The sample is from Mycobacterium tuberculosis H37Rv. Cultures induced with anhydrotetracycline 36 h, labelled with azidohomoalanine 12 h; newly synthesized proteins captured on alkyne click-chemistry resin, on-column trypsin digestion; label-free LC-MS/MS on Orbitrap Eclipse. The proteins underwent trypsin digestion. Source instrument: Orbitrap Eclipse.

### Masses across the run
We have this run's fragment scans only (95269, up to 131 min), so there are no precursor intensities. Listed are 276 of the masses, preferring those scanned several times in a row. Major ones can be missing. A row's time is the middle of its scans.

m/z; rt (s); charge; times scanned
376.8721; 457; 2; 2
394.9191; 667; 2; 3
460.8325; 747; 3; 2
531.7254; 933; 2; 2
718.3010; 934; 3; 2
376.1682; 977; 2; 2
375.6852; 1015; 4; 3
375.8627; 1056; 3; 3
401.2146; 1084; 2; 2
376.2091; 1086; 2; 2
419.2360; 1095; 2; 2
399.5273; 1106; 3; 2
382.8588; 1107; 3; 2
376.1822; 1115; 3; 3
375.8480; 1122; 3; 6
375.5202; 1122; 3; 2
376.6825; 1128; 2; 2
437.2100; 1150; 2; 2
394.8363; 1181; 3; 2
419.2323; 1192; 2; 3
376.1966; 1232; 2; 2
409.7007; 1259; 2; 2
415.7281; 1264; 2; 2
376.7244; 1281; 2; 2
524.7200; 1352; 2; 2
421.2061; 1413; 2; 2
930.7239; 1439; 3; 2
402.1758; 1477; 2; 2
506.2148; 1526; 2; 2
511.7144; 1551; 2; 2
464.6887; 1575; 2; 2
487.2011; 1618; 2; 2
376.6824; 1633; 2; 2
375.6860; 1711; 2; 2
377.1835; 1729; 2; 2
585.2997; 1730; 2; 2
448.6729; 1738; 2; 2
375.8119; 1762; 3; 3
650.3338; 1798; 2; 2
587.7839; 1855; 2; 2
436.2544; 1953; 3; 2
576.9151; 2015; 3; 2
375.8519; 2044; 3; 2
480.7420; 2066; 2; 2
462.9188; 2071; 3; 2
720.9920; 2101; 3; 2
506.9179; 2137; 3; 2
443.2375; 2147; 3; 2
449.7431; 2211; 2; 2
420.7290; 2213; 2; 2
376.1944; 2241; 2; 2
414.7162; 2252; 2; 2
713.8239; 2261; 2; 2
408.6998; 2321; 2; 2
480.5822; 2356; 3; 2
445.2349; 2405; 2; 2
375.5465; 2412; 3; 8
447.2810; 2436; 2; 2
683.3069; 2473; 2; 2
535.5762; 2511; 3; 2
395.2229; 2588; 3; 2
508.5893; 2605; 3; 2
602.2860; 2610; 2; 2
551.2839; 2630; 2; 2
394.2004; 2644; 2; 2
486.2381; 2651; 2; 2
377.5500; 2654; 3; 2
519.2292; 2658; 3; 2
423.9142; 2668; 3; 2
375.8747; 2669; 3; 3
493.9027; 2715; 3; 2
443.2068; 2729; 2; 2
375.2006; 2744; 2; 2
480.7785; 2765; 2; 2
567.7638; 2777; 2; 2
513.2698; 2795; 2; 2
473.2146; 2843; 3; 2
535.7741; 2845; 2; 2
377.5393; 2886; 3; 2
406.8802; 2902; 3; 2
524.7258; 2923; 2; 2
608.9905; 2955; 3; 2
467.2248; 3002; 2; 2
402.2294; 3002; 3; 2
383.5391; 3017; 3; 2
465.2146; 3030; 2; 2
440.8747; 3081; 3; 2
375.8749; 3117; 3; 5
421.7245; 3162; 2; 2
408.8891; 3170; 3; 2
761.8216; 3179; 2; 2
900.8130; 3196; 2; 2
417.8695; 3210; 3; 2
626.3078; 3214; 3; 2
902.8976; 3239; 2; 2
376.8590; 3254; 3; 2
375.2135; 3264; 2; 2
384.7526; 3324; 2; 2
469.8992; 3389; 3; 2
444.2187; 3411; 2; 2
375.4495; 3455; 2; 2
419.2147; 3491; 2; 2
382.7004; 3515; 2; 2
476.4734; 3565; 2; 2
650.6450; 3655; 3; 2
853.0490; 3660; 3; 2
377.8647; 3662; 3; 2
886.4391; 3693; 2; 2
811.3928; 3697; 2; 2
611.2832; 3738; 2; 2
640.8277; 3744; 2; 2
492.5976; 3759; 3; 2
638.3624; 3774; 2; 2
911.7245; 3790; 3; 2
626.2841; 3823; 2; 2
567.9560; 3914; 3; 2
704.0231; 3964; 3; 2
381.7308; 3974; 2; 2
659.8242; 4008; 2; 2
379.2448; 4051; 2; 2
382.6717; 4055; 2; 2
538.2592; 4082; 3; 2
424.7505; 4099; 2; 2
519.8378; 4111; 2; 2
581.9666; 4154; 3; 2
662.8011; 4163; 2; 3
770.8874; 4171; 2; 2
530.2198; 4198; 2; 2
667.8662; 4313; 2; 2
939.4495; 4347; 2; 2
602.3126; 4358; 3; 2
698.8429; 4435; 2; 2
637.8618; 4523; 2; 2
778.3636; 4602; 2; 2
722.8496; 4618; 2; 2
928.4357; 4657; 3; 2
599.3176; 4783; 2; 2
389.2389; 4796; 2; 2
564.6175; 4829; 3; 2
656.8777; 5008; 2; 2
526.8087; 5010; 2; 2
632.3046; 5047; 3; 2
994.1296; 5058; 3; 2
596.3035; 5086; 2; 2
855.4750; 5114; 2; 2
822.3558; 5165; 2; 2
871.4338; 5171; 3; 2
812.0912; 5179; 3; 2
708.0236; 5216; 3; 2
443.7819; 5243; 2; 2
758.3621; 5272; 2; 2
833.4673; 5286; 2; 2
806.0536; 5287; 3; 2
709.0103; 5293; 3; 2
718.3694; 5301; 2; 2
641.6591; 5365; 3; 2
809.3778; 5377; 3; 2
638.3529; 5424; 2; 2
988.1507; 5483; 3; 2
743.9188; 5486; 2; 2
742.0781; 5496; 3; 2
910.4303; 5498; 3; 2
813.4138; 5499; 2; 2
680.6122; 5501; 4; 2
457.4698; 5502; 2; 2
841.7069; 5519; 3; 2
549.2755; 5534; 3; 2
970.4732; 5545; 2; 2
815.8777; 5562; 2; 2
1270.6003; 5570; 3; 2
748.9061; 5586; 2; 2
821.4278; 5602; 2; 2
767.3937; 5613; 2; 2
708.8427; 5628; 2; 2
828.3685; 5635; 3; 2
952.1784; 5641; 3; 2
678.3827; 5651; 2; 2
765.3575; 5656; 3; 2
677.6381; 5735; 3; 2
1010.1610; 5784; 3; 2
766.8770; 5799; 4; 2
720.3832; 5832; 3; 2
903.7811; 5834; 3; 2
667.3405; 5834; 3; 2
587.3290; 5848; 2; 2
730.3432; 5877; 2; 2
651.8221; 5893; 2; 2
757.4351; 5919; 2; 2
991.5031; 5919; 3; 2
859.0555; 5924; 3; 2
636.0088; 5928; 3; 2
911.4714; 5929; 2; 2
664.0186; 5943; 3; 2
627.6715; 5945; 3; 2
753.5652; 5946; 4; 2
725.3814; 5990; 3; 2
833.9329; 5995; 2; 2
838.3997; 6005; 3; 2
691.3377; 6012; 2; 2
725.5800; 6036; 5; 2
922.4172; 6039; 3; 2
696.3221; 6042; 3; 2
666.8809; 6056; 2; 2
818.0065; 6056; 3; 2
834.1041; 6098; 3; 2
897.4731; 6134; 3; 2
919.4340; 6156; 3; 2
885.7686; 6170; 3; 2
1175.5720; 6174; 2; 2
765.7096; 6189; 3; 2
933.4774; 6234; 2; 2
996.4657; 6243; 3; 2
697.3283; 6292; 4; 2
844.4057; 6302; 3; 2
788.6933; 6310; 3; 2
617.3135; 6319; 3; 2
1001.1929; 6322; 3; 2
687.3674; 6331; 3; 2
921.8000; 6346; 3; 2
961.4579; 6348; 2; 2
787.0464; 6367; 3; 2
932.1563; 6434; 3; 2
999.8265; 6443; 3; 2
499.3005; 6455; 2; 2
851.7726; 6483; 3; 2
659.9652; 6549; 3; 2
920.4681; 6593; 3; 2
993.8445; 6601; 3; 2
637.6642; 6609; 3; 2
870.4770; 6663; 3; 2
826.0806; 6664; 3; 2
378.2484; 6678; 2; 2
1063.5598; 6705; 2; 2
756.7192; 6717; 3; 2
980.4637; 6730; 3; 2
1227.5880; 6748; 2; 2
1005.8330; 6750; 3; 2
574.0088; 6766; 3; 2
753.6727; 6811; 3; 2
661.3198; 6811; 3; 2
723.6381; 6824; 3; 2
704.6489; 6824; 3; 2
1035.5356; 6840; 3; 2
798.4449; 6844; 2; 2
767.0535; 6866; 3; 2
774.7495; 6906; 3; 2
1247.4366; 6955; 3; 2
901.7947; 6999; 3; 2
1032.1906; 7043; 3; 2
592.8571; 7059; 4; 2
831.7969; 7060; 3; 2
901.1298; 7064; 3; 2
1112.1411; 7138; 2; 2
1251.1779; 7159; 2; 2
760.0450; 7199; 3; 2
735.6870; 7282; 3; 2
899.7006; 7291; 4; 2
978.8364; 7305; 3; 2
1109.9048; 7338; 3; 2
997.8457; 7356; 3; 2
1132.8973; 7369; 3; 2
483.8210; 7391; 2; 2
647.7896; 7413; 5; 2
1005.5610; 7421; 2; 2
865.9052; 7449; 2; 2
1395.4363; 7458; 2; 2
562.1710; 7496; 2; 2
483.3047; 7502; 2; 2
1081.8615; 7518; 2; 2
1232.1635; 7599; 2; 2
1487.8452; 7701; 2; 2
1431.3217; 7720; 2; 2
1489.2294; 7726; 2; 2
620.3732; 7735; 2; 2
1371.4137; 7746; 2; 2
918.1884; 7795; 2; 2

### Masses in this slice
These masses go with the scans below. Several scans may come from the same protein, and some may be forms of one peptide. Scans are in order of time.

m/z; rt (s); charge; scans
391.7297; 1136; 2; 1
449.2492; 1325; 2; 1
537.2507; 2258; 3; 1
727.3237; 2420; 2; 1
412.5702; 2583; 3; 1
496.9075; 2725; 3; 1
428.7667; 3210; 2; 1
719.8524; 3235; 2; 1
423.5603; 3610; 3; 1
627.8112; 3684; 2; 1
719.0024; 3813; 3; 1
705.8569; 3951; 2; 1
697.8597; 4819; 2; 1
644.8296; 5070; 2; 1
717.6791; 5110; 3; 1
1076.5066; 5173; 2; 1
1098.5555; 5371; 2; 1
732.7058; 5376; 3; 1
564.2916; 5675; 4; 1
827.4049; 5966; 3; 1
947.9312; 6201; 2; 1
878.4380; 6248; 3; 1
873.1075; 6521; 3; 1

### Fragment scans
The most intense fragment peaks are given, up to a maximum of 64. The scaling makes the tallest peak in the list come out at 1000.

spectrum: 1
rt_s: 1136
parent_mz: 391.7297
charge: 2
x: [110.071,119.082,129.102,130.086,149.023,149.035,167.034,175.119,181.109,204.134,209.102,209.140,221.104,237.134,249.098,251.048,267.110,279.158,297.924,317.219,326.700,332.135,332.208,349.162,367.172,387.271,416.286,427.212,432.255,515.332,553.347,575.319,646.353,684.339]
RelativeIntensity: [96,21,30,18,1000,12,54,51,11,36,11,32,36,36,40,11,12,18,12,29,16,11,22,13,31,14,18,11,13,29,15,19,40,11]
Labelled peaks:
m/z 204.134: y2 +GK
m/z 317.219: y3 +I
m/z 416.286: y4 +V
m/z 553.347: y5 +H
m/z 367.172: b3 +TQH
m/z 129.102: y1-H2O
m/z 130.086: y1-NH3
m/z 349.162: b3-H2O
m/z 110.071: H immonium
Peptide call: TQHVIGK
Probability: 0.90

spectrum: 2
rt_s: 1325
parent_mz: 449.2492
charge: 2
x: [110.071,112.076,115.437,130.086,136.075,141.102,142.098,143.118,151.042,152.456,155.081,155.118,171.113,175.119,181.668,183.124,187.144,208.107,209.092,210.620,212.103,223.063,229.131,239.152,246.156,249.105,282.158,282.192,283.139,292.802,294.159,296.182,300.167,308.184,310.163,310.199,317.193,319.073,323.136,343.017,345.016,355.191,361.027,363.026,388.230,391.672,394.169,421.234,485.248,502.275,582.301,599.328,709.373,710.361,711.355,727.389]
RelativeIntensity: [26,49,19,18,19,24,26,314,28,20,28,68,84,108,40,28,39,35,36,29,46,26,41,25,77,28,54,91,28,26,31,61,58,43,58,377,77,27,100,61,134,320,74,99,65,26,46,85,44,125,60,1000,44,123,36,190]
Labelled peaks:
m/z 175.119: y1 +R
m/z 246.156: y2 +A
m/z 317.193: y3 +A
m/z 388.230: y4 +A
m/z 502.275: y5 +N
m/z 599.328: y6 +P
m/z 300.167: y6++
m/z 727.389: y7 +Q
m/z 171.113: b2 +AV
m/z 229.131: y2-NH3
m/z 485.248: y5-NH3
m/z 582.301: y6-NH3
m/z 710.361: y7-NH3
m/z 143.118: a2
m/z 212.103: PN internal
m/z 283.139: PNA internal
Peptide call: AVQPNAAAR
Probability: 0.99

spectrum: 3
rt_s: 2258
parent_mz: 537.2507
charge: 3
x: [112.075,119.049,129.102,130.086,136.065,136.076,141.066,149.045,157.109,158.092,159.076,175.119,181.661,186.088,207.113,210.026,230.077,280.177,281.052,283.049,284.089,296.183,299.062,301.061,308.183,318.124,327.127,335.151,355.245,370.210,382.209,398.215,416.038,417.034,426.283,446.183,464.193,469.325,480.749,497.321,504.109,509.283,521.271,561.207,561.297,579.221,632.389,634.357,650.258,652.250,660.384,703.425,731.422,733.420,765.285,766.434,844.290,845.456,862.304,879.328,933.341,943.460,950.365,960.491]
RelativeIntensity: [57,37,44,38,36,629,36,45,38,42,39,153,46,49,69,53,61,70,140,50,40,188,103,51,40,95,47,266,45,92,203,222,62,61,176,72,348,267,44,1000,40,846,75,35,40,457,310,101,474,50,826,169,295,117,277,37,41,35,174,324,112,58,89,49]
Labelled peaks:
m/z 175.119: y1 +R
m/z 335.151: y2 +C(cam)
m/z 464.193: y3 +E
m/z 579.221: y4 +D
m/z 650.258: y5 +A
m/z 765.285: y6 +D
m/z 879.328: y7 +N
m/z 950.365: y8 +A
m/z 355.245: b3 +RVV
m/z 426.283: b4 +A
m/z 497.321: b5 +A
m/z 660.384: b6 +Y
m/z 731.422: b7 +A
m/z 845.456: b8 +N
m/z 960.491: b9 +D
m/z 480.749: b9++
m/z 157.109: y1-H2O
m/z 158.092: y1-NH3
m/z 318.124: y2-NH3
m/z 446.183: y3-H2O
m/z 561.207: y4-H2O
m/z 862.304: y7-NH3
m/z 933.341: y8-NH3
m/z 943.460: b9-NH3
m/z 469.325: a5
m/z 632.389: a6
m/z 703.425: a7
m/z 186.088: AN internal
m/z 230.077: ND internal
m/z 136.076: Y immonium
Peptide call: RVVAAYANDADEC(cam)R
Probability: 0.99

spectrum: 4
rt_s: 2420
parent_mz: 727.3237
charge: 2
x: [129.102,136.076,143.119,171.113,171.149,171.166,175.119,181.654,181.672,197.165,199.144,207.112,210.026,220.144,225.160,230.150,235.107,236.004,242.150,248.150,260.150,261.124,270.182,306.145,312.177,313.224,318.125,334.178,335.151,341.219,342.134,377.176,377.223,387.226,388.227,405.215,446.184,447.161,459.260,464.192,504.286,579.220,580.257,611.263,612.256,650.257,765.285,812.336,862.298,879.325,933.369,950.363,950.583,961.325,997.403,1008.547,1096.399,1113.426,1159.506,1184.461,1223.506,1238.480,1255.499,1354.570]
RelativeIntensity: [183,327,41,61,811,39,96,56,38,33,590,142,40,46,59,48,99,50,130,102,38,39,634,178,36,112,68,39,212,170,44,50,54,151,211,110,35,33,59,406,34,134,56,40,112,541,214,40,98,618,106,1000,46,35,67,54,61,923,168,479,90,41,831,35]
Compared with scan 3, this peptide measures about 156.10 Da lighter. Recurring here: scan 3's y1, y2, y3, y4, y5, y6, y7 and y8. Moved by the same mass: that scan's b3 to 199.144 (b2 here), b4 to 270.182 (b3 here), b5 to 341.219 (b4 here), b6 to 504.286 (b5 here).
Labelled peaks:
m/z 175.119: y1 +R
m/z 335.151: y2 +C(cam)
m/z 464.192: y3 +E
m/z 579.220: y4 +D
m/z 650.257: y5 +A
m/z 765.285: y6 +D
m/z 879.325: y7 +N
m/z 950.363: y8 +A
m/z 1113.426: y9 +Y
m/z 1184.461: y10 +A
m/z 1255.499: y11 +A
m/z 1354.570: y12 +V
m/z 199.144: b2 +VV
m/z 270.182: b3 +A
m/z 341.219: b4 +A
m/z 504.286: b5 +Y
m/z 318.125: y2-NH3
m/z 446.184: y3-H2O
m/z 447.161: y3-NH3
m/z 862.298: y7-NH3
m/z 1096.399: y9-NH3
m/z 1238.480: y11-NH3
m/z 171.149: a2
m/z 313.224: a4
m/z 143.119: VA-CO internal
m/z 171.113: VA internal
m/z 207.112: AY-CO internal
m/z 235.107: AY internal
m/z 242.150: VAA internal
m/z 306.145: AAY internal
m/z 405.215: VAAY internal
m/z 136.076: Y immonium
Peptide call: VVAAYANDADEC(cam)R
Probability: 0.99

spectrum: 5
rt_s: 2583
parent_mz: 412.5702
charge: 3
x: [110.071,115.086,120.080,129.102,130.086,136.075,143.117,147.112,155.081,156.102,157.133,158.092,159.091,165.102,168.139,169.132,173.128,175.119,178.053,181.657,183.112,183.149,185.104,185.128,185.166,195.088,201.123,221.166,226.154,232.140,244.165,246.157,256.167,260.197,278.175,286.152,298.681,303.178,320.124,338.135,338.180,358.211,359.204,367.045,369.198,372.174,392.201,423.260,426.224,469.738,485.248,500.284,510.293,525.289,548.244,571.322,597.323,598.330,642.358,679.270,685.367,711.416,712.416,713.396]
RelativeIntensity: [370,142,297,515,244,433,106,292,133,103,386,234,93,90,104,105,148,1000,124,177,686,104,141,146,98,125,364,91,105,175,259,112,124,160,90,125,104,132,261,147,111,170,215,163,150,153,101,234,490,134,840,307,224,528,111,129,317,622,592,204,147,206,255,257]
Labelled peaks:
m/z 175.119: y1 +R
m/z 232.140: y2 +G
m/z 369.198: y3 +H
m/z 185.104: y3++
m/z 426.224: y4 +G
m/z 525.289: y5 +V
m/z 485.248: b4
m/z 598.330: b5 +L
m/z 711.416: b6 +I
m/z 158.092: y1-NH3
m/z 110.071: H immonium
Peptide call: NRVDLIVGHGR
Probability: 0.99

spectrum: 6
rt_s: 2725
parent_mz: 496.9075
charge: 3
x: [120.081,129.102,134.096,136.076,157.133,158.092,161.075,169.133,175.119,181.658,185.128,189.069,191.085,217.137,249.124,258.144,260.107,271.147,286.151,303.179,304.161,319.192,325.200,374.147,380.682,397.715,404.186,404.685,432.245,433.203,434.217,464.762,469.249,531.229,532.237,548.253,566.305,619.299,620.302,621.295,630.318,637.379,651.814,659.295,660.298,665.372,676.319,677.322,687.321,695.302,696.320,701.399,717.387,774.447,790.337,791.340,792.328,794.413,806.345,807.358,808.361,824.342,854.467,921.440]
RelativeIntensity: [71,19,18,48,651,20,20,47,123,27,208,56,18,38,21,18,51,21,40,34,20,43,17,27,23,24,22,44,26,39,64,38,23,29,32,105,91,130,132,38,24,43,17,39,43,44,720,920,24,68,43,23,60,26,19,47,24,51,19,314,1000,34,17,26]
Labelled peaks:
m/z 175.119: y1 +R
m/z 304.161: y2 +E
m/z 433.203: y3 +E
m/z 695.302: y5 +FD
m/z 824.342: y6 +E
m/z 696.320: y12++
m/z 325.200: b3 +PAR
m/z 566.305: b6 +PSG
m/z 665.372: b7 +V
m/z 794.413: b8 +E
m/z 397.715: b8++
m/z 158.092: y1-NH3
m/z 286.151: y2-H2O
m/z 806.345: y6-H2O
m/z 651.814: y11-H2O++
m/z 687.321: y12-H2O++
m/z 637.379: a7
m/z 120.081: F immonium
Peptide call: PARPSGVEFDEER
Probability: 0.90

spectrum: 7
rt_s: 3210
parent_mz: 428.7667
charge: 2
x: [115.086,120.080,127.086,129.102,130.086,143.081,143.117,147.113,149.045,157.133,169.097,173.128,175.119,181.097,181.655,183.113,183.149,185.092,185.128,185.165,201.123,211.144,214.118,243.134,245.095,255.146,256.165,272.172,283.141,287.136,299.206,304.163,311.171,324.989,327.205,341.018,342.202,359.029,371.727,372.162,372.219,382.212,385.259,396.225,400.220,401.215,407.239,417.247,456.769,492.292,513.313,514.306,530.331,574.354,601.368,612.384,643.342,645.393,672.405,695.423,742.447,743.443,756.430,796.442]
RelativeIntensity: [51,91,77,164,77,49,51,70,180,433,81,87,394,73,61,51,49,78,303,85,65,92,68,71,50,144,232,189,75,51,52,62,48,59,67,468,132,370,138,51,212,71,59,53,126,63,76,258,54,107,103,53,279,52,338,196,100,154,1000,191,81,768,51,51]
Labelled peaks:
m/z 175.119: y1 +R
m/z 304.163: y2 +E
m/z 417.247: y3 +I
m/z 530.331: y4 +I
m/z 601.368: y5 +A
m/z 672.405: y6 +A
m/z 743.443: y7 +A
m/z 185.128: b2 +IA
m/z 256.165: b3 +A
m/z 327.205: b4 +A
m/z 287.136: y2-NH3
m/z 400.220: y3-NH3
m/z 157.133: a2
m/z 299.206: a4
m/z 115.086: AA-CO internal
m/z 143.081: AA internal
m/z 214.118: AAA internal
m/z 243.134: IE internal
Peptide call: IAAAIIER
Probability: 0.99
Probably co-isolated: LPANITVK, charge 2, m/z 428.27; its peaks: y1 147.113, b2 211.144, b4 396.225, y5 574.354, y6 645.393, y7 742.447

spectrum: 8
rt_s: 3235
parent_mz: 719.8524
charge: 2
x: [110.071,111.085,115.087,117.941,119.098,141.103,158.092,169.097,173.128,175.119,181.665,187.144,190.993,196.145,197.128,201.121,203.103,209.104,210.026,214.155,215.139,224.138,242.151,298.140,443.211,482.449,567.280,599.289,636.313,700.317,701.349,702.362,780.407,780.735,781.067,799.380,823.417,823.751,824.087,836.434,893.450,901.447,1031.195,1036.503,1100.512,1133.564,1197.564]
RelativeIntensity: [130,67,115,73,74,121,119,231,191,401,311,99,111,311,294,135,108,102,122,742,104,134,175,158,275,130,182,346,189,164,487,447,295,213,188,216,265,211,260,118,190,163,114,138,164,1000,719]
Labelled peaks:
m/z 175.119: y1 +R
m/z 700.317: y6
m/z 799.380: y7 +V
m/z 1100.512: y10 +AET
m/z 1197.564: y11 +P
m/z 599.289: y11++
m/z 242.151: b2 +QI
m/z 158.092: y1-NH3
m/z 636.313: y6-CH4SO
m/z 836.434: y8-CH4SO
m/z 1133.564: y11-CH4SO
m/z 224.138: b2-H2O
m/z 214.155: a2
m/z 298.140: PAE internal
Peptide call: QIPAETVM(ox)YSAGR
Probability: 0.90

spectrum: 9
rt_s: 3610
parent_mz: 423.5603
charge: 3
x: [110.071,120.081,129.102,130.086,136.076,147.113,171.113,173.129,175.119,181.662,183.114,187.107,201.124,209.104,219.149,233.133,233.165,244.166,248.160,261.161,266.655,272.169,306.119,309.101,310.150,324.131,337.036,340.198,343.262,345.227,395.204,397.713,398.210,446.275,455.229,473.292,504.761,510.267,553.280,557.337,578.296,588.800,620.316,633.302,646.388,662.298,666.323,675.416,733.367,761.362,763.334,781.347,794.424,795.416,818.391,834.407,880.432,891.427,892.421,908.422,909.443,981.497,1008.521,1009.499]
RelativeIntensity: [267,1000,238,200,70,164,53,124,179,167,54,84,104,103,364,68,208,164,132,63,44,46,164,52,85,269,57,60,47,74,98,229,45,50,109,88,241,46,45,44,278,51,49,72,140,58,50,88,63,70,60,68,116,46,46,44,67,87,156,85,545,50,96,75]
Labelled peaks:
m/z 147.113: y1 +K
m/z 248.160: y2 +T
m/z 340.198: y5++ +RFQ
m/z 794.424: y6 +D
m/z 397.713: y6++
m/z 909.443: y7 +D
m/z 455.229: y7++
m/z 1008.521: y8 +V
m/z 504.761: y8++
m/z 578.296: y9++ +F
m/z 261.161: b2 +IF
m/z 129.102: y1-H2O
m/z 130.086: y1-NH3
m/z 891.427: y7-H2O
m/z 892.421: y7-NH3
m/z 233.165: a2
m/z 120.081: F immonium
Peptide call: IFVDDRFQTK
Probability: 0.99

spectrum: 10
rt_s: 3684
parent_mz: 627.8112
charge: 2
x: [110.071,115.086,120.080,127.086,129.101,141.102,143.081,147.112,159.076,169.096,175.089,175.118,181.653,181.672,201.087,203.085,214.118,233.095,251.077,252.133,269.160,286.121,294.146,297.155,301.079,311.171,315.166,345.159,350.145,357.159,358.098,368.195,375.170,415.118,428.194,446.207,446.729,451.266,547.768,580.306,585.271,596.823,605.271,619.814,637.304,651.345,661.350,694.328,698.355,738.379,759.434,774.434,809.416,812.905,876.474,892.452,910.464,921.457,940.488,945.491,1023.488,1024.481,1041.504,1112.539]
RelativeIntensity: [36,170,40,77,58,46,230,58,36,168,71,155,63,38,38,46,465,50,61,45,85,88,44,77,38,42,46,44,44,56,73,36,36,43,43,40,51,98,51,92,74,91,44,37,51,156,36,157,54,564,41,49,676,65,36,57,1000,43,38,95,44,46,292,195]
Labelled peaks:
m/z 175.118: y1 +R
m/z 451.266: y3 +YL
m/z 580.306: y4 +E
m/z 651.345: y5 +A
m/z 738.379: y6 +S
m/z 809.416: y7 +A
m/z 910.464: y8 +T
m/z 1041.504: y9 +M
m/z 1112.539: y10 +A
m/z 143.081: b2 +AA
m/z 214.118: b3 +A
m/z 345.159: b4 +M
m/z 446.207: b5 +T
m/z 892.452: y8-H2O
m/z 446.729: y8-H2O++
m/z 1023.488: y9-H2O
m/z 1024.481: y9-NH3
m/z 547.768: y10-H2O++
m/z 428.194: b5-H2O
m/z 115.086: a2
m/z 159.076: AS internal
m/z 175.089: AM-CO internal
m/z 201.087: AE internal
m/z 203.085: AM internal
m/z 233.095: MT internal
m/z 375.170: AAMT internal
Peptide call: AAAMTASAEYLR
Probability: 0.99

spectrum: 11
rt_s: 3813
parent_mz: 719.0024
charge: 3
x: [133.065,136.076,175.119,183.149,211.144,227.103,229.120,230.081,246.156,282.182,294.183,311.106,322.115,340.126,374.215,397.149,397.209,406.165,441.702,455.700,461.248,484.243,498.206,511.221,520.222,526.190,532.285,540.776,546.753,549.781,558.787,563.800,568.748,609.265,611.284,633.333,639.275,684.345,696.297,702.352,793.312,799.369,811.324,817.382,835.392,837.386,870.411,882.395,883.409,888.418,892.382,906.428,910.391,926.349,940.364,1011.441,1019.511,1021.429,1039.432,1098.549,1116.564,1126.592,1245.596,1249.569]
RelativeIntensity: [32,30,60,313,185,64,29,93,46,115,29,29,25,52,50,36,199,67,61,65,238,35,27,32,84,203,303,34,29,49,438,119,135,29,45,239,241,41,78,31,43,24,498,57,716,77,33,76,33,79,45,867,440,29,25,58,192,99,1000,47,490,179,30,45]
Labelled peaks:
m/z 175.119: y1 +R
m/z 246.156: y2 +A
m/z 374.215: y3 +Q
m/z 461.248: y4 +S
m/z 532.285: y5 +A
m/z 633.333: y6 +T
m/z 835.392: y8 +DS
m/z 906.428: y9 +A
m/z 1019.511: y10 +L
m/z 1116.564: y11 +P
m/z 558.787: y11++
m/z 340.126: b3 +SDH
m/z 397.149: b4 +G
m/z 526.190: b5 +E
m/z 639.275: b6 +I
m/z 696.297: b7 +G
m/z 811.324: b8 +D
m/z 406.165: b8++
m/z 910.391: b9 +V
m/z 455.700: b9++
m/z 1039.432: b10 +E
m/z 520.222: b10++
m/z 568.748: b11++ +P
m/z 1249.569: b12 +L
m/z 702.352: y7-H2O
m/z 817.382: y8-H2O
m/z 888.418: y9-H2O
m/z 1098.549: y11-H2O
m/z 549.781: y11-H2O++
m/z 322.115: b3-H2O
m/z 793.312: b8-H2O
m/z 892.382: b9-H2O
m/z 1021.429: b10-H2O
m/z 511.221: b10-H2O++
m/z 882.395: b18-H2O++
m/z 611.284: a6
m/z 1011.441: a10
m/z 183.149: PL-CO internal
m/z 211.144: PL internal
m/z 227.103: EP internal
m/z 229.120: VE internal
m/z 282.182: PLA internal
m/z 397.209: PLAD internal
m/z 484.243: PLADS internal
Peptide call: SDHGEIGDVEPLADSTASQAR
Probability: 0.99

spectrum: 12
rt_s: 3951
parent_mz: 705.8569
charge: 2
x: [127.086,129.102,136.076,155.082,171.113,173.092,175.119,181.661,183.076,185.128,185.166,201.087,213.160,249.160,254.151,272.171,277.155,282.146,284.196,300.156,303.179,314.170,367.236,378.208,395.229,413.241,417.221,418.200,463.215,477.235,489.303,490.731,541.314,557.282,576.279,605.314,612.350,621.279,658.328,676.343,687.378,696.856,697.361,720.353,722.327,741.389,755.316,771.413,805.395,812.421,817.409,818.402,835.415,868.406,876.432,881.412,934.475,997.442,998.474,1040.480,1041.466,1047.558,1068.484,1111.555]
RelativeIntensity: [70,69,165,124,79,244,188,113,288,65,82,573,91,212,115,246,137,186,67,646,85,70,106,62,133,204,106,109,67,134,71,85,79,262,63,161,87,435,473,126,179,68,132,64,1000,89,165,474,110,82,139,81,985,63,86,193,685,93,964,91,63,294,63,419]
Labelled peaks:
m/z 175.119: y1 +R
m/z 303.179: y2 +Q
m/z 417.221: y3 +N
m/z 621.279: y5 +GM(ox)
m/z 722.327: y6 +T
m/z 835.415: y7 +L
m/z 998.474: y8 +Y
m/z 1111.555: y9 +L
m/z 201.087: b2 +EA
m/z 300.156: b3 +V
m/z 413.241: b4 +L
m/z 557.282: y5-CH4SO
m/z 658.328: y6-CH4SO
m/z 771.413: y7-CH4SO
m/z 817.409: y7-H2O
m/z 934.475: y8-CH4SO
m/z 490.731: y8-H2O++
m/z 1047.558: y9-CH4SO
m/z 183.076: b2-H2O
m/z 282.146: b3-H2O
m/z 395.229: b4-H2O
m/z 173.092: a2
m/z 696.856: parent-H2O++
m/z 171.113: AV internal
m/z 185.166: VL-CO internal
m/z 213.160: VL internal
m/z 249.160: LY-CO internal
m/z 277.155: LY internal
m/z 284.196: AVL internal
m/z 136.076: Y immonium
Peptide call: EAVLYLTGM(ox)NQR
Probability: 0.99

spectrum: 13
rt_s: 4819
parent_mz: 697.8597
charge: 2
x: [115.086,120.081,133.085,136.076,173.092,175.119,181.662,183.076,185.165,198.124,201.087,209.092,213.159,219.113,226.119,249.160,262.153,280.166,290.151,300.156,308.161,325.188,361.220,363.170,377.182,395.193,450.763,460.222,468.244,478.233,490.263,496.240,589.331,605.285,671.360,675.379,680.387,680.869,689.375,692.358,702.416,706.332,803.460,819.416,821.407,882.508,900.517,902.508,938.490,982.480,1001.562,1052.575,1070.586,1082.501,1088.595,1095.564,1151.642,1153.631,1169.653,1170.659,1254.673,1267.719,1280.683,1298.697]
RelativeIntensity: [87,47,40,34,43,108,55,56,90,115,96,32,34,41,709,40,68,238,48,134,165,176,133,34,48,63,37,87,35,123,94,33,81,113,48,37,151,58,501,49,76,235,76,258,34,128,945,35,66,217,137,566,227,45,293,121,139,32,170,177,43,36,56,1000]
Against scan 12, the neutral mass is about 15.99 Da lighter. Shared peaks include scan 12's b2, b3 and y1. Shifted by that mass: scan 12's y5 to 605.285, y6 to 706.332, y7 to 819.416, y8 to 982.480, y9 to 1095.564.
Labelled peaks:
m/z 175.119: y1 +R
m/z 605.285: y5
m/z 706.332: y6 +T
m/z 819.416: y7 +L
m/z 982.480: y8 +Y
m/z 1095.564: y9 +L
m/z 201.087: b2 +EA
m/z 300.156: b3 +V
m/z 183.076: b2-H2O
m/z 173.092: a2
m/z 136.076: Y immonium
Peptide call: EAVLYLTGMNQR
Probability: 0.99

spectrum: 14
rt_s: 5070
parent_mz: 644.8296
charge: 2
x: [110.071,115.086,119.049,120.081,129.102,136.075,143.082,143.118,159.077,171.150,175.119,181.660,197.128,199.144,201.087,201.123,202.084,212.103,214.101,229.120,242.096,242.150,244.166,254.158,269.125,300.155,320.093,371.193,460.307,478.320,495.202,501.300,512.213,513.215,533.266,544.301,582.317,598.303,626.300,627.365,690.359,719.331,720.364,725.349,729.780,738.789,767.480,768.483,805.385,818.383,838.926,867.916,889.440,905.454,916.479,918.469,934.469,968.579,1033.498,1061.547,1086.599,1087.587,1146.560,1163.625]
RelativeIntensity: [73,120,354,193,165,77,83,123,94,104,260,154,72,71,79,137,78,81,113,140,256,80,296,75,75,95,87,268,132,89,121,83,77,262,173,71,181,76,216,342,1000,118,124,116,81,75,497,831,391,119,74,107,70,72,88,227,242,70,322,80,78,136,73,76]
Labelled peaks:
m/z 175.119: y1 +R
m/z 690.359: y6
m/z 805.385: y7 +D
m/z 918.469: y8 +I
m/z 1033.498: y9 +D
m/z 143.082: b2 +AA
m/z 371.193: b4 +LD
m/z 115.086: a2
m/z 300.155: ALD internal
m/z 120.081: F immonium
Peptide call: AALDIDPAFAER
Probability: 0.99

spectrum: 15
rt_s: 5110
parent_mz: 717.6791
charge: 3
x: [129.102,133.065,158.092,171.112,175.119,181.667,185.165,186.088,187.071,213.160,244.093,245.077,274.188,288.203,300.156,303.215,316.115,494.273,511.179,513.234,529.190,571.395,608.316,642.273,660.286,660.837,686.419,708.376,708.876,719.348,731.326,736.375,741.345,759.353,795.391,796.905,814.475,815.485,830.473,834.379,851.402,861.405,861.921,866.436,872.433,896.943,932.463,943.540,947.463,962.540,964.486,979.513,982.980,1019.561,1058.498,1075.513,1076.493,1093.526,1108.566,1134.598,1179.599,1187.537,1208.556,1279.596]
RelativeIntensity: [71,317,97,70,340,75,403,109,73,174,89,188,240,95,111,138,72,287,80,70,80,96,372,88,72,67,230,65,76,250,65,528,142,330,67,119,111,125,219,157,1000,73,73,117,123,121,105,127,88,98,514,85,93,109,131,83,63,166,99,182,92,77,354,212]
Labelled peaks:
m/z 175.119: y1 +R
m/z 274.188: y2 +V
m/z 494.273: y4 +GY
m/z 608.316: y5 +N
m/z 736.375: y6 +Q
m/z 851.402: y7 +D
m/z 964.486: y8 +L
m/z 1093.526: y9 +E
m/z 1208.556: y10 +D
m/z 1279.596: y11 +A
m/z 213.160: b2 +IV
m/z 759.353: b8
m/z 872.433: b9 +L
m/z 1058.498: b11 +AD
m/z 1187.537: b12 +E
m/z 158.092: y1-NH3
m/z 719.348: y6-NH3
m/z 834.379: y7-NH3
m/z 947.463: y8-NH3
m/z 1075.513: y9-H2O
m/z 1076.493: y9-NH3
m/z 741.345: b8-H2O
m/z 185.165: a2
m/z 187.071: AD internal
m/z 244.093: DQ internal
m/z 245.077: DE internal
m/z 300.156: LAD internal
m/z 316.115: ADE internal
Peptide call: IVESGGSELADELDQNGYVR
Probability: 0.99

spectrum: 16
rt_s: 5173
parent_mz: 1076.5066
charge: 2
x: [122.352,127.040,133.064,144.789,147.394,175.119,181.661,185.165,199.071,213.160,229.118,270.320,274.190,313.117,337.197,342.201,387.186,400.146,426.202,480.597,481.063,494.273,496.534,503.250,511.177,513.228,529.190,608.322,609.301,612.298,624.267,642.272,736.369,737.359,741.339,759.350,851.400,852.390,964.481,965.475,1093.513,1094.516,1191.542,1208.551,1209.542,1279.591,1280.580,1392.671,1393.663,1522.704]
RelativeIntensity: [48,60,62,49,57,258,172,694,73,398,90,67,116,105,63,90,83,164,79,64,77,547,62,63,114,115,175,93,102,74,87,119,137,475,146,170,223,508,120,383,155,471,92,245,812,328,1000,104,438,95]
Against scan 15, this peptide measures about 0.98 Da heavier. Recurring here: scan 15's b2, b8, y1, y2 and y4. Moved by the same mass: scan 15's y5 to 609.301, y6 to 737.359, y7 to 852.390, y8 to 965.475, y9 to 1094.516.
Labelled peaks:
m/z 175.119: y1 +R
m/z 274.190: y2 +V
m/z 494.273: y4 +GY
m/z 609.301: y5 +N(deam)
m/z 737.359: y6 +Q
m/z 852.390: y7 +D
m/z 965.475: y8 +L
m/z 1094.516: y9 +E
m/z 1209.542: y10 +D
m/z 1280.580: y11 +A
m/z 1393.663: y12 +L
m/z 1522.704: y13 +E
m/z 213.160: b2 +IV
m/z 342.201: b3 +E
m/z 759.350: b8
m/z 1191.542: y10-H2O
m/z 612.298: b7-H2O
m/z 741.339: b8-H2O
m/z 185.165: a2
m/z 229.118: VE internal
m/z 387.186: GSEL internal
Peptide call: IVESGGSELADELDQN(deam)GYVR
Probability: 0.98

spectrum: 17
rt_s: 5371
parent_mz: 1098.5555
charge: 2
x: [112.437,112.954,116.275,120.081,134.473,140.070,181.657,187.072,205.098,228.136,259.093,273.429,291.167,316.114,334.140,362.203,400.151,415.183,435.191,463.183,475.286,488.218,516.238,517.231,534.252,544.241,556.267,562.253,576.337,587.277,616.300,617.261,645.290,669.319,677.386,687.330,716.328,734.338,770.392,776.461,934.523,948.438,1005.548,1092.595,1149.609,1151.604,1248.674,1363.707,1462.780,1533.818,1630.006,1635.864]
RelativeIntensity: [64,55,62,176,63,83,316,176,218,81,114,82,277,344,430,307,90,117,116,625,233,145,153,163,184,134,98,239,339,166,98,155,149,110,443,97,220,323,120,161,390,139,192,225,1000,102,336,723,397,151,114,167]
Labelled peaks:
m/z 291.167: y3 +SGK
m/z 362.203: y4 +A
m/z 475.286: y5 +L
m/z 576.337: y6 +T
m/z 677.386: y7 +T
m/z 776.461: y8 +V
m/z 934.523: y10 +GT
m/z 1005.548: y11 +A
m/z 1092.595: y12 +S
m/z 1149.609: y13 +G
m/z 1248.674: y14 +V
m/z 1363.707: y15 +D
m/z 1462.780: y16 +V
m/z 1533.818: y17 +A
m/z 205.098: b2 +FG
m/z 334.140: b3 +E
m/z 463.183: b4 +E
m/z 562.253: b5 +V
m/z 734.338: b7 +TA
m/z 948.438: b9 +VD
m/z 544.241: b5-H2O
m/z 645.290: b6-H2O
m/z 716.328: b7-H2O
m/z 435.191: a4
m/z 187.072: GE internal
m/z 259.093: EE internal
m/z 316.114: GEE internal
m/z 415.183: GEEV internal
m/z 120.081: F immonium
Peptide call: FGEEVTAVDVGSAGTVTTLASGK
Probability: 0.99

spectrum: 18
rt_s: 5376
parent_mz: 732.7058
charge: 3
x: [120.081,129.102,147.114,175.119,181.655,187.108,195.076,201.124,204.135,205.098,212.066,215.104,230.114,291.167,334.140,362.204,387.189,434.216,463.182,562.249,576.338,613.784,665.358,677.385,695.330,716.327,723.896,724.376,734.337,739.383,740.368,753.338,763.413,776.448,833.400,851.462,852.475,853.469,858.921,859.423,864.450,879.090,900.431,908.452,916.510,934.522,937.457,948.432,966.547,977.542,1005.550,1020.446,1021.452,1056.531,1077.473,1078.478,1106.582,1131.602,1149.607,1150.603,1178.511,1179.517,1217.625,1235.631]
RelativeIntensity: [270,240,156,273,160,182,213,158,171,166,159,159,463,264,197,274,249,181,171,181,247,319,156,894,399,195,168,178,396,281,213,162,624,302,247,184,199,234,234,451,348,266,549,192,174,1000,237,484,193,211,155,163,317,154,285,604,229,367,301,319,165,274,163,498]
The same neutral mass as scan 17, in a different charge state and at about the same time. Shared peaks include that scan's y3, y4, y6, y7, y8, y10, y11 and y13.
Labelled peaks:
m/z 147.114: y1 +K
m/z 204.135: y2 +G
m/z 291.167: y3 +S
m/z 362.204: y4 +A
m/z 576.338: y6 +TL
m/z 677.385: y7 +T
m/z 776.448: y8 +V
m/z 934.522: y10 +GT
m/z 1005.550: y11 +A
m/z 1149.607: y13 +GS
m/z 205.098: b2 +FG
m/z 334.140: b3 +E
m/z 463.182: b4 +E
m/z 562.249: b5 +V
m/z 734.337: b7 +TA
m/z 833.400: b8 +V
m/z 948.432: b9 +D
m/z 129.102: y1-H2O
m/z 187.108: y2-NH3
m/z 916.510: y10-H2O
m/z 1131.602: y13-H2O
m/z 716.327: b7-H2O
m/z 230.114: AGT internal
m/z 387.189: TAVD internal
m/z 120.081: F immonium
m/z 1150.603: y13 isotope
Peptide call: FGEEVTAVDVGSAGTVTTLASGK
Probability: 0.99

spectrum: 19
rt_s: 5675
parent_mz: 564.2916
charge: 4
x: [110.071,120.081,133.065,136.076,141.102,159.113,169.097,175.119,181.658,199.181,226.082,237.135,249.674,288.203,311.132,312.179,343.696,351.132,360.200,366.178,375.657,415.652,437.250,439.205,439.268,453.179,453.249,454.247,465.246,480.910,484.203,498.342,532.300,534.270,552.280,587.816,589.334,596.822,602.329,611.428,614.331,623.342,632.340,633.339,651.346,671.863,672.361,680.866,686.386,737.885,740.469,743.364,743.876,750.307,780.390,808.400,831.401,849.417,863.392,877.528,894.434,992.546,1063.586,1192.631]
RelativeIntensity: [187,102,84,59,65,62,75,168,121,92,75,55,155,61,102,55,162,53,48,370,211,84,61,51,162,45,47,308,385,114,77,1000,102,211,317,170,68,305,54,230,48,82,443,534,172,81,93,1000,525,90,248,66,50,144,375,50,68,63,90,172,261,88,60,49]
Labelled peaks:
m/z 175.119: y1 +R
m/z 288.203: y2 +L
m/z 498.342: y4 +PI
m/z 249.674: y4++
m/z 611.428: y5 +I
m/z 740.469: y6 +E
m/z 877.528: y7 +H
m/z 439.268: y7++
m/z 992.546: y8 +D
m/z 1063.586: y9 +A
m/z 532.300: y9++
m/z 1192.631: y10 +E
m/z 596.822: y10++
m/z 632.340: y11++ +A
m/z 680.866: y12++ +P
m/z 454.247: y12+++
m/z 737.885: y13++ +N
m/z 366.178: b3 +DLH
m/z 465.246: b4 +V
m/z 552.280: b5 +S
m/z 651.346: b6 +V
m/z 780.390: b7 +E
m/z 894.434: b8 +N
m/z 587.816: y10-H2O++
m/z 671.863: y12-H2O++
m/z 534.270: b5-H2O
m/z 633.339: b6-H2O
m/z 439.205: b8-NH3++
m/z 437.250: a4
m/z 141.102: PA-CO internal
m/z 169.097: PA internal
m/z 237.135: HV internal
m/z 484.203: PAEAD internal
m/z 110.071: H immonium
m/z 672.361: y12-H2O++ isotope
Peptide call: DLHVSVENPAEADHEIPILR
Probability: 0.99

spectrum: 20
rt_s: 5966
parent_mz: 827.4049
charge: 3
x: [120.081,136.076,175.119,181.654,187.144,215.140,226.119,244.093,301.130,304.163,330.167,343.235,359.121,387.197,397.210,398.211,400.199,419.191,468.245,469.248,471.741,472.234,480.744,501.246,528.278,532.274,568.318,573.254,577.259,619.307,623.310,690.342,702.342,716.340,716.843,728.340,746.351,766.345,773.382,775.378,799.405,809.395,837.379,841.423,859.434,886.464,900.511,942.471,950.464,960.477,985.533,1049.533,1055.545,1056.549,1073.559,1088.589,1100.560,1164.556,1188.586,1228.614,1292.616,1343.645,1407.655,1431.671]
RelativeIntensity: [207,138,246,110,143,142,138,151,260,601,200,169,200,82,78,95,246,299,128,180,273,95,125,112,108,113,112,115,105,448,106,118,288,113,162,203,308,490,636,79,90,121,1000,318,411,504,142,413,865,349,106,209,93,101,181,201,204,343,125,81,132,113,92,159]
Labelled peaks:
m/z 175.119: y1 +R
m/z 304.163: y2 +E
m/z 419.191: y3 +D
m/z 532.274: y4 +I
m/z 619.307: y5 +S
m/z 766.345: y6 +M(ox)
m/z 837.379: y7 +A
m/z 950.464: y8 +L
m/z 1049.533: y9 +V
m/z 1164.556: y10 +D
m/z 1292.616: y12 +GA
m/z 1407.655: y13 +D
m/z 301.130: b2 +YH
m/z 400.199: b3 +V
m/z 501.246: b4 +T
m/z 746.351: b7 +SGT
m/z 859.434: b8 +I
m/z 960.477: b9 +T
m/z 480.744: b9++
m/z 1073.559: b10 +L
m/z 1188.586: b11 +D
m/z 623.310: b12++ +G
m/z 1431.671: b14 +AD
m/z 716.340: b14++
m/z 702.342: y6-CH4SO
m/z 773.382: y7-CH4SO
m/z 886.464: y8-CH4SO
m/z 985.533: y9-CH4SO
m/z 1100.560: y10-CH4SO
m/z 1228.614: y12-CH4SO
m/z 1343.645: y13-CH4SO
m/z 728.340: b7-H2O
m/z 841.423: b8-H2O
m/z 942.471: b9-H2O
m/z 471.741: b9-H2O++
m/z 1055.545: b10-H2O
m/z 528.278: b10-H2O++
m/z 187.144: TI-CO internal
m/z 215.140: TI internal
m/z 244.093: DGA internal
m/z 330.167: TLD internal
m/z 359.121: DGAD internal
m/z 136.076: Y immonium
m/z 716.843: b14++ isotope
m/z 1056.549: b10-H2O isotope
Peptide call: YHVTSGTITLDGADVLAM(ox)SIDER
Probability: 0.99

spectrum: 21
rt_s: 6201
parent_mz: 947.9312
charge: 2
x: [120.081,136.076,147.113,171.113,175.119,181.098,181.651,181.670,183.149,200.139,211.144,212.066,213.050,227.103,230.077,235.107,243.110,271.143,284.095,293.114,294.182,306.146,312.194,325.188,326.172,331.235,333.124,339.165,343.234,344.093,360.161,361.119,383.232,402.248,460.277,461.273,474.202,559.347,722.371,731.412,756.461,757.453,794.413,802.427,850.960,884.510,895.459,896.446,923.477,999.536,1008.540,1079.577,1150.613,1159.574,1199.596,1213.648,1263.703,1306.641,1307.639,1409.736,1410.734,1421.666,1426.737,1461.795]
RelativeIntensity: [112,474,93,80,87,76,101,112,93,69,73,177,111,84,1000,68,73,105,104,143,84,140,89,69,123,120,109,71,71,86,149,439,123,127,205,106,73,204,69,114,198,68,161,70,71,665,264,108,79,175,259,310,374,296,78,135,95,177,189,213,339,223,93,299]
Labelled peaks:
m/z 147.113: y1 +K
m/z 331.235: y3 +AL
m/z 460.277: y4 +E
m/z 559.347: y5 +V
m/z 884.510: y8 +PEV
m/z 999.536: y9 +D
m/z 1159.574: y10 +C(cam)
m/z 1306.641: y11 +F
m/z 1421.666: y12 +D
m/z 230.077: b2 +DN
m/z 361.119: b3 +M
m/z 474.202: b4 +L
m/z 212.066: b2-H2O
m/z 213.050: b2-NH3
m/z 344.093: b3-NH3
m/z 333.124: a3
m/z 326.172: PEV internal
m/z 360.161: MLD internal
m/z 120.081: F immonium
m/z 1307.639: y11 isotope
Peptide call: DNMLDFC(cam)DPEVVEALK
Probability: 0.99

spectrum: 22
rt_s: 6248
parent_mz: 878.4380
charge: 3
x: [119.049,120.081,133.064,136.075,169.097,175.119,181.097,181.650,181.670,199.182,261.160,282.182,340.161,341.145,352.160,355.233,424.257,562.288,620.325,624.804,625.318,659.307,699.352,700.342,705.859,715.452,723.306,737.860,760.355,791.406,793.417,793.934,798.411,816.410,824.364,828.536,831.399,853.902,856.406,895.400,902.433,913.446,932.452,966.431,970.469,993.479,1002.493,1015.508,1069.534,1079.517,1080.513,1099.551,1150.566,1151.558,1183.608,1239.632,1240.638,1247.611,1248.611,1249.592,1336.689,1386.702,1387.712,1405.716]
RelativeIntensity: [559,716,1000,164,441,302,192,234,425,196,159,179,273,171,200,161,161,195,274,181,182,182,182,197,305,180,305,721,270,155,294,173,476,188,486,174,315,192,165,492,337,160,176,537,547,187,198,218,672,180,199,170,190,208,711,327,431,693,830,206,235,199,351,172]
Labelled peaks:
m/z 175.119: y1 +R
m/z 723.306: y6
m/z 824.364: y7 +T
m/z 895.400: y8 +A
m/z 966.431: y9 +A
m/z 1079.517: y10 +L
m/z 1150.566: y11 +A
m/z 1247.611: y12 +P
m/z 352.160: b3 +VDH
m/z 699.352: b6 +IYA
m/z 798.411: b7 +V
m/z 970.469: b9 +GD
m/z 1069.534: b10 +V
m/z 1239.632: b12 +IG
m/z 620.325: b12++
m/z 1386.702: b13 +F
m/z 659.307: y6-CH4SO
m/z 760.355: y7-CH4SO
m/z 831.399: y8-CH4SO
m/z 902.433: y9-CH4SO
m/z 1183.608: y12-CH4SO
m/z 282.182: PAL internal
m/z 424.257: PALAA internal
m/z 120.081: F immonium
m/z 136.075: Y immonium
m/z 1080.513: y10 isotope
m/z 1240.638: b12 isotope
m/z 1248.611: y12 isotope
Peptide call: VDHIYAVGDVIGFPALAATSM(ox)EQGR
Probability: 0.99

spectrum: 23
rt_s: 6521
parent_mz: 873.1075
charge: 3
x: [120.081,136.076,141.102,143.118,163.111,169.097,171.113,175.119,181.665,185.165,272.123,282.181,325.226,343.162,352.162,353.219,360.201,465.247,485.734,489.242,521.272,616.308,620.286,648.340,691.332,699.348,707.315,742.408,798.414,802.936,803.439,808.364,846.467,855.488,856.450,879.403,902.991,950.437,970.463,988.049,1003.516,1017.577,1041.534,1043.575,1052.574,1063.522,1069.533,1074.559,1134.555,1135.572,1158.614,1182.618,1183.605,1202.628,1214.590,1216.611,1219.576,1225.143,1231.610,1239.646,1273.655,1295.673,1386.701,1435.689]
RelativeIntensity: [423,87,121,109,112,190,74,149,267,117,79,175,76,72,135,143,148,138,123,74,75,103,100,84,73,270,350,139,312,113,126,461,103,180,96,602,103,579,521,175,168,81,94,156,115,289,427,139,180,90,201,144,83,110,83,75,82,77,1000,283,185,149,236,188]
Against scan 22, this peptide measures about 15.99 Da lighter. Recurring here: scan 22's b3, b6, b7, b9, b10, b12, b13 and y1. Moved by the same mass: that scan's y6 to 707.315, y7 to 808.364, y8 to 879.403, y9 to 950.437, y10 to 1063.522.
Labelled peaks:
m/z 175.119: y1 +R
m/z 360.201: y3 +QG
m/z 489.242: y4 +E
m/z 620.286: y5 +M
m/z 707.315: y6 +S
m/z 808.364: y7 +T
m/z 879.403: y8 +A
m/z 950.437: y9 +A
m/z 1063.522: y10 +L
m/z 1134.555: y11 +A
m/z 1231.610: y12 +P
m/z 616.308: y12++
m/z 1435.689: y14 +GF
m/z 352.162: b3 +VDH
m/z 465.247: b4 +I
m/z 699.348: b6 +YA
m/z 798.414: b7 +V
m/z 970.463: b9 +GD
m/z 485.734: b9++
m/z 1069.533: b10 +V
m/z 1182.618: b11 +I
m/z 1239.646: b12 +G
m/z 1386.701: b13 +F
m/z 1214.590: y12-NH3
m/z 1041.534: a10
m/z 141.102: PA-CO internal
m/z 143.118: AV-CO internal
m/z 169.097: PA internal
m/z 171.113: AV internal
m/z 272.123: VGD internal
m/z 282.181: PAL internal
m/z 343.162: AVGD internal
m/z 353.219: PALA internal
m/z 120.081: F immonium
m/z 136.076: Y immonium
Peptide call: VDHIYAVGDVIGFPALAATSMEQGR
Probability: 0.99

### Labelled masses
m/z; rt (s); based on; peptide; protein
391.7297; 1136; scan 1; TQHVIGK; sthA
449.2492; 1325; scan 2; AVQPNAAAR; dhmA2
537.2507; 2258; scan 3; RVVAAYANDADEC(cam)R; Uncharacterized protein (I6YC91)
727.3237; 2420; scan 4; VVAAYANDADEC(cam)R; Uncharacterized protein (I6YC91)
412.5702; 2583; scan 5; NRVDLIVGHGR; sthA
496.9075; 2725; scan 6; PARPSGVEFDEER; sthA
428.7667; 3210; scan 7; IAAAIIER; dhmA2
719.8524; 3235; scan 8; QIPAETVM(ox)YSAGR; sthA
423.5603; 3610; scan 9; IFVDDRFQTK; sthA
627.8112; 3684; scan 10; AAAMTASAEYLR; thrB
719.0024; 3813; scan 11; SDHGEIGDVEPLADSTASQAR; Uncharacterized protein (I6YC91)
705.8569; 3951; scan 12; EAVLYLTGM(ox)NQR; sthA
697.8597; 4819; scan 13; EAVLYLTGMNQR; sthA
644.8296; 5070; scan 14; AALDIDPAFAER; Probable conserved ATP-binding protein ABC transporter (O53154)
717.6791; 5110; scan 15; IVESGGSELADELDQNGYVR; Probable conserved ATP-binding protein ABC transporter (O53154)
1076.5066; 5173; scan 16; IVESGGSELADELDQN(deam)GYVR; Probable conserved ATP-binding protein ABC transporter (O53154)
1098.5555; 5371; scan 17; FGEEVTAVDVGSAGTVTTLASGK; sthA
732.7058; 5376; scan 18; FGEEVTAVDVGSAGTVTTLASGK; sthA
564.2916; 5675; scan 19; DLHVSVENPAEADHEIPILR; Probable conserved ATP-binding protein ABC transporter (O53154)
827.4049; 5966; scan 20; YHVTSGTITLDGADVLAM(ox)SIDER; Probable conserved ATP-binding protein ABC transporter (O53154)
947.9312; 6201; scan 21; DNMLDFC(cam)DPEVVEALK; sthA
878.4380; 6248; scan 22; VDHIYAVGDVIGFPALAATSM(ox)EQGR; sthA
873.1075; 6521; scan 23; VDHIYAVGDVIGFPALAATSMEQGR; sthA

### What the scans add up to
- Scans 1, 5, 6, 8, 9, 12, 13, 17, 18, 21, 22 and 23: 9 peptides of Probable soluble pyridine nucleotide transhydrogenase (sthA, P9WHH5). These scans cover residues 55-66, 88-94, 106-116, 149-161, 208-223, 235-270 and 292-326 of its 468 residues.
- Scans 2 and 7: 2 peptides of Haloalkane dehalogenase 2 (dhmA2, P9WMS1). These scans cover residues 189-197 and 277-284 of its 286 residues.
- Scans 3, 4 and 11: 3 peptides of Uncharacterized protein (Rv3489, I6YC91). These scans cover residues 5-39 of its 54 residues.
- Scans 14, 15, 16, 19 and 20: 4 peptides of Probable conserved ATP-binding protein ABC transporter (Rv1463, O53154). These scans cover residues 8-27, 62-84, 134-145 and 230-249 of its 266 residues.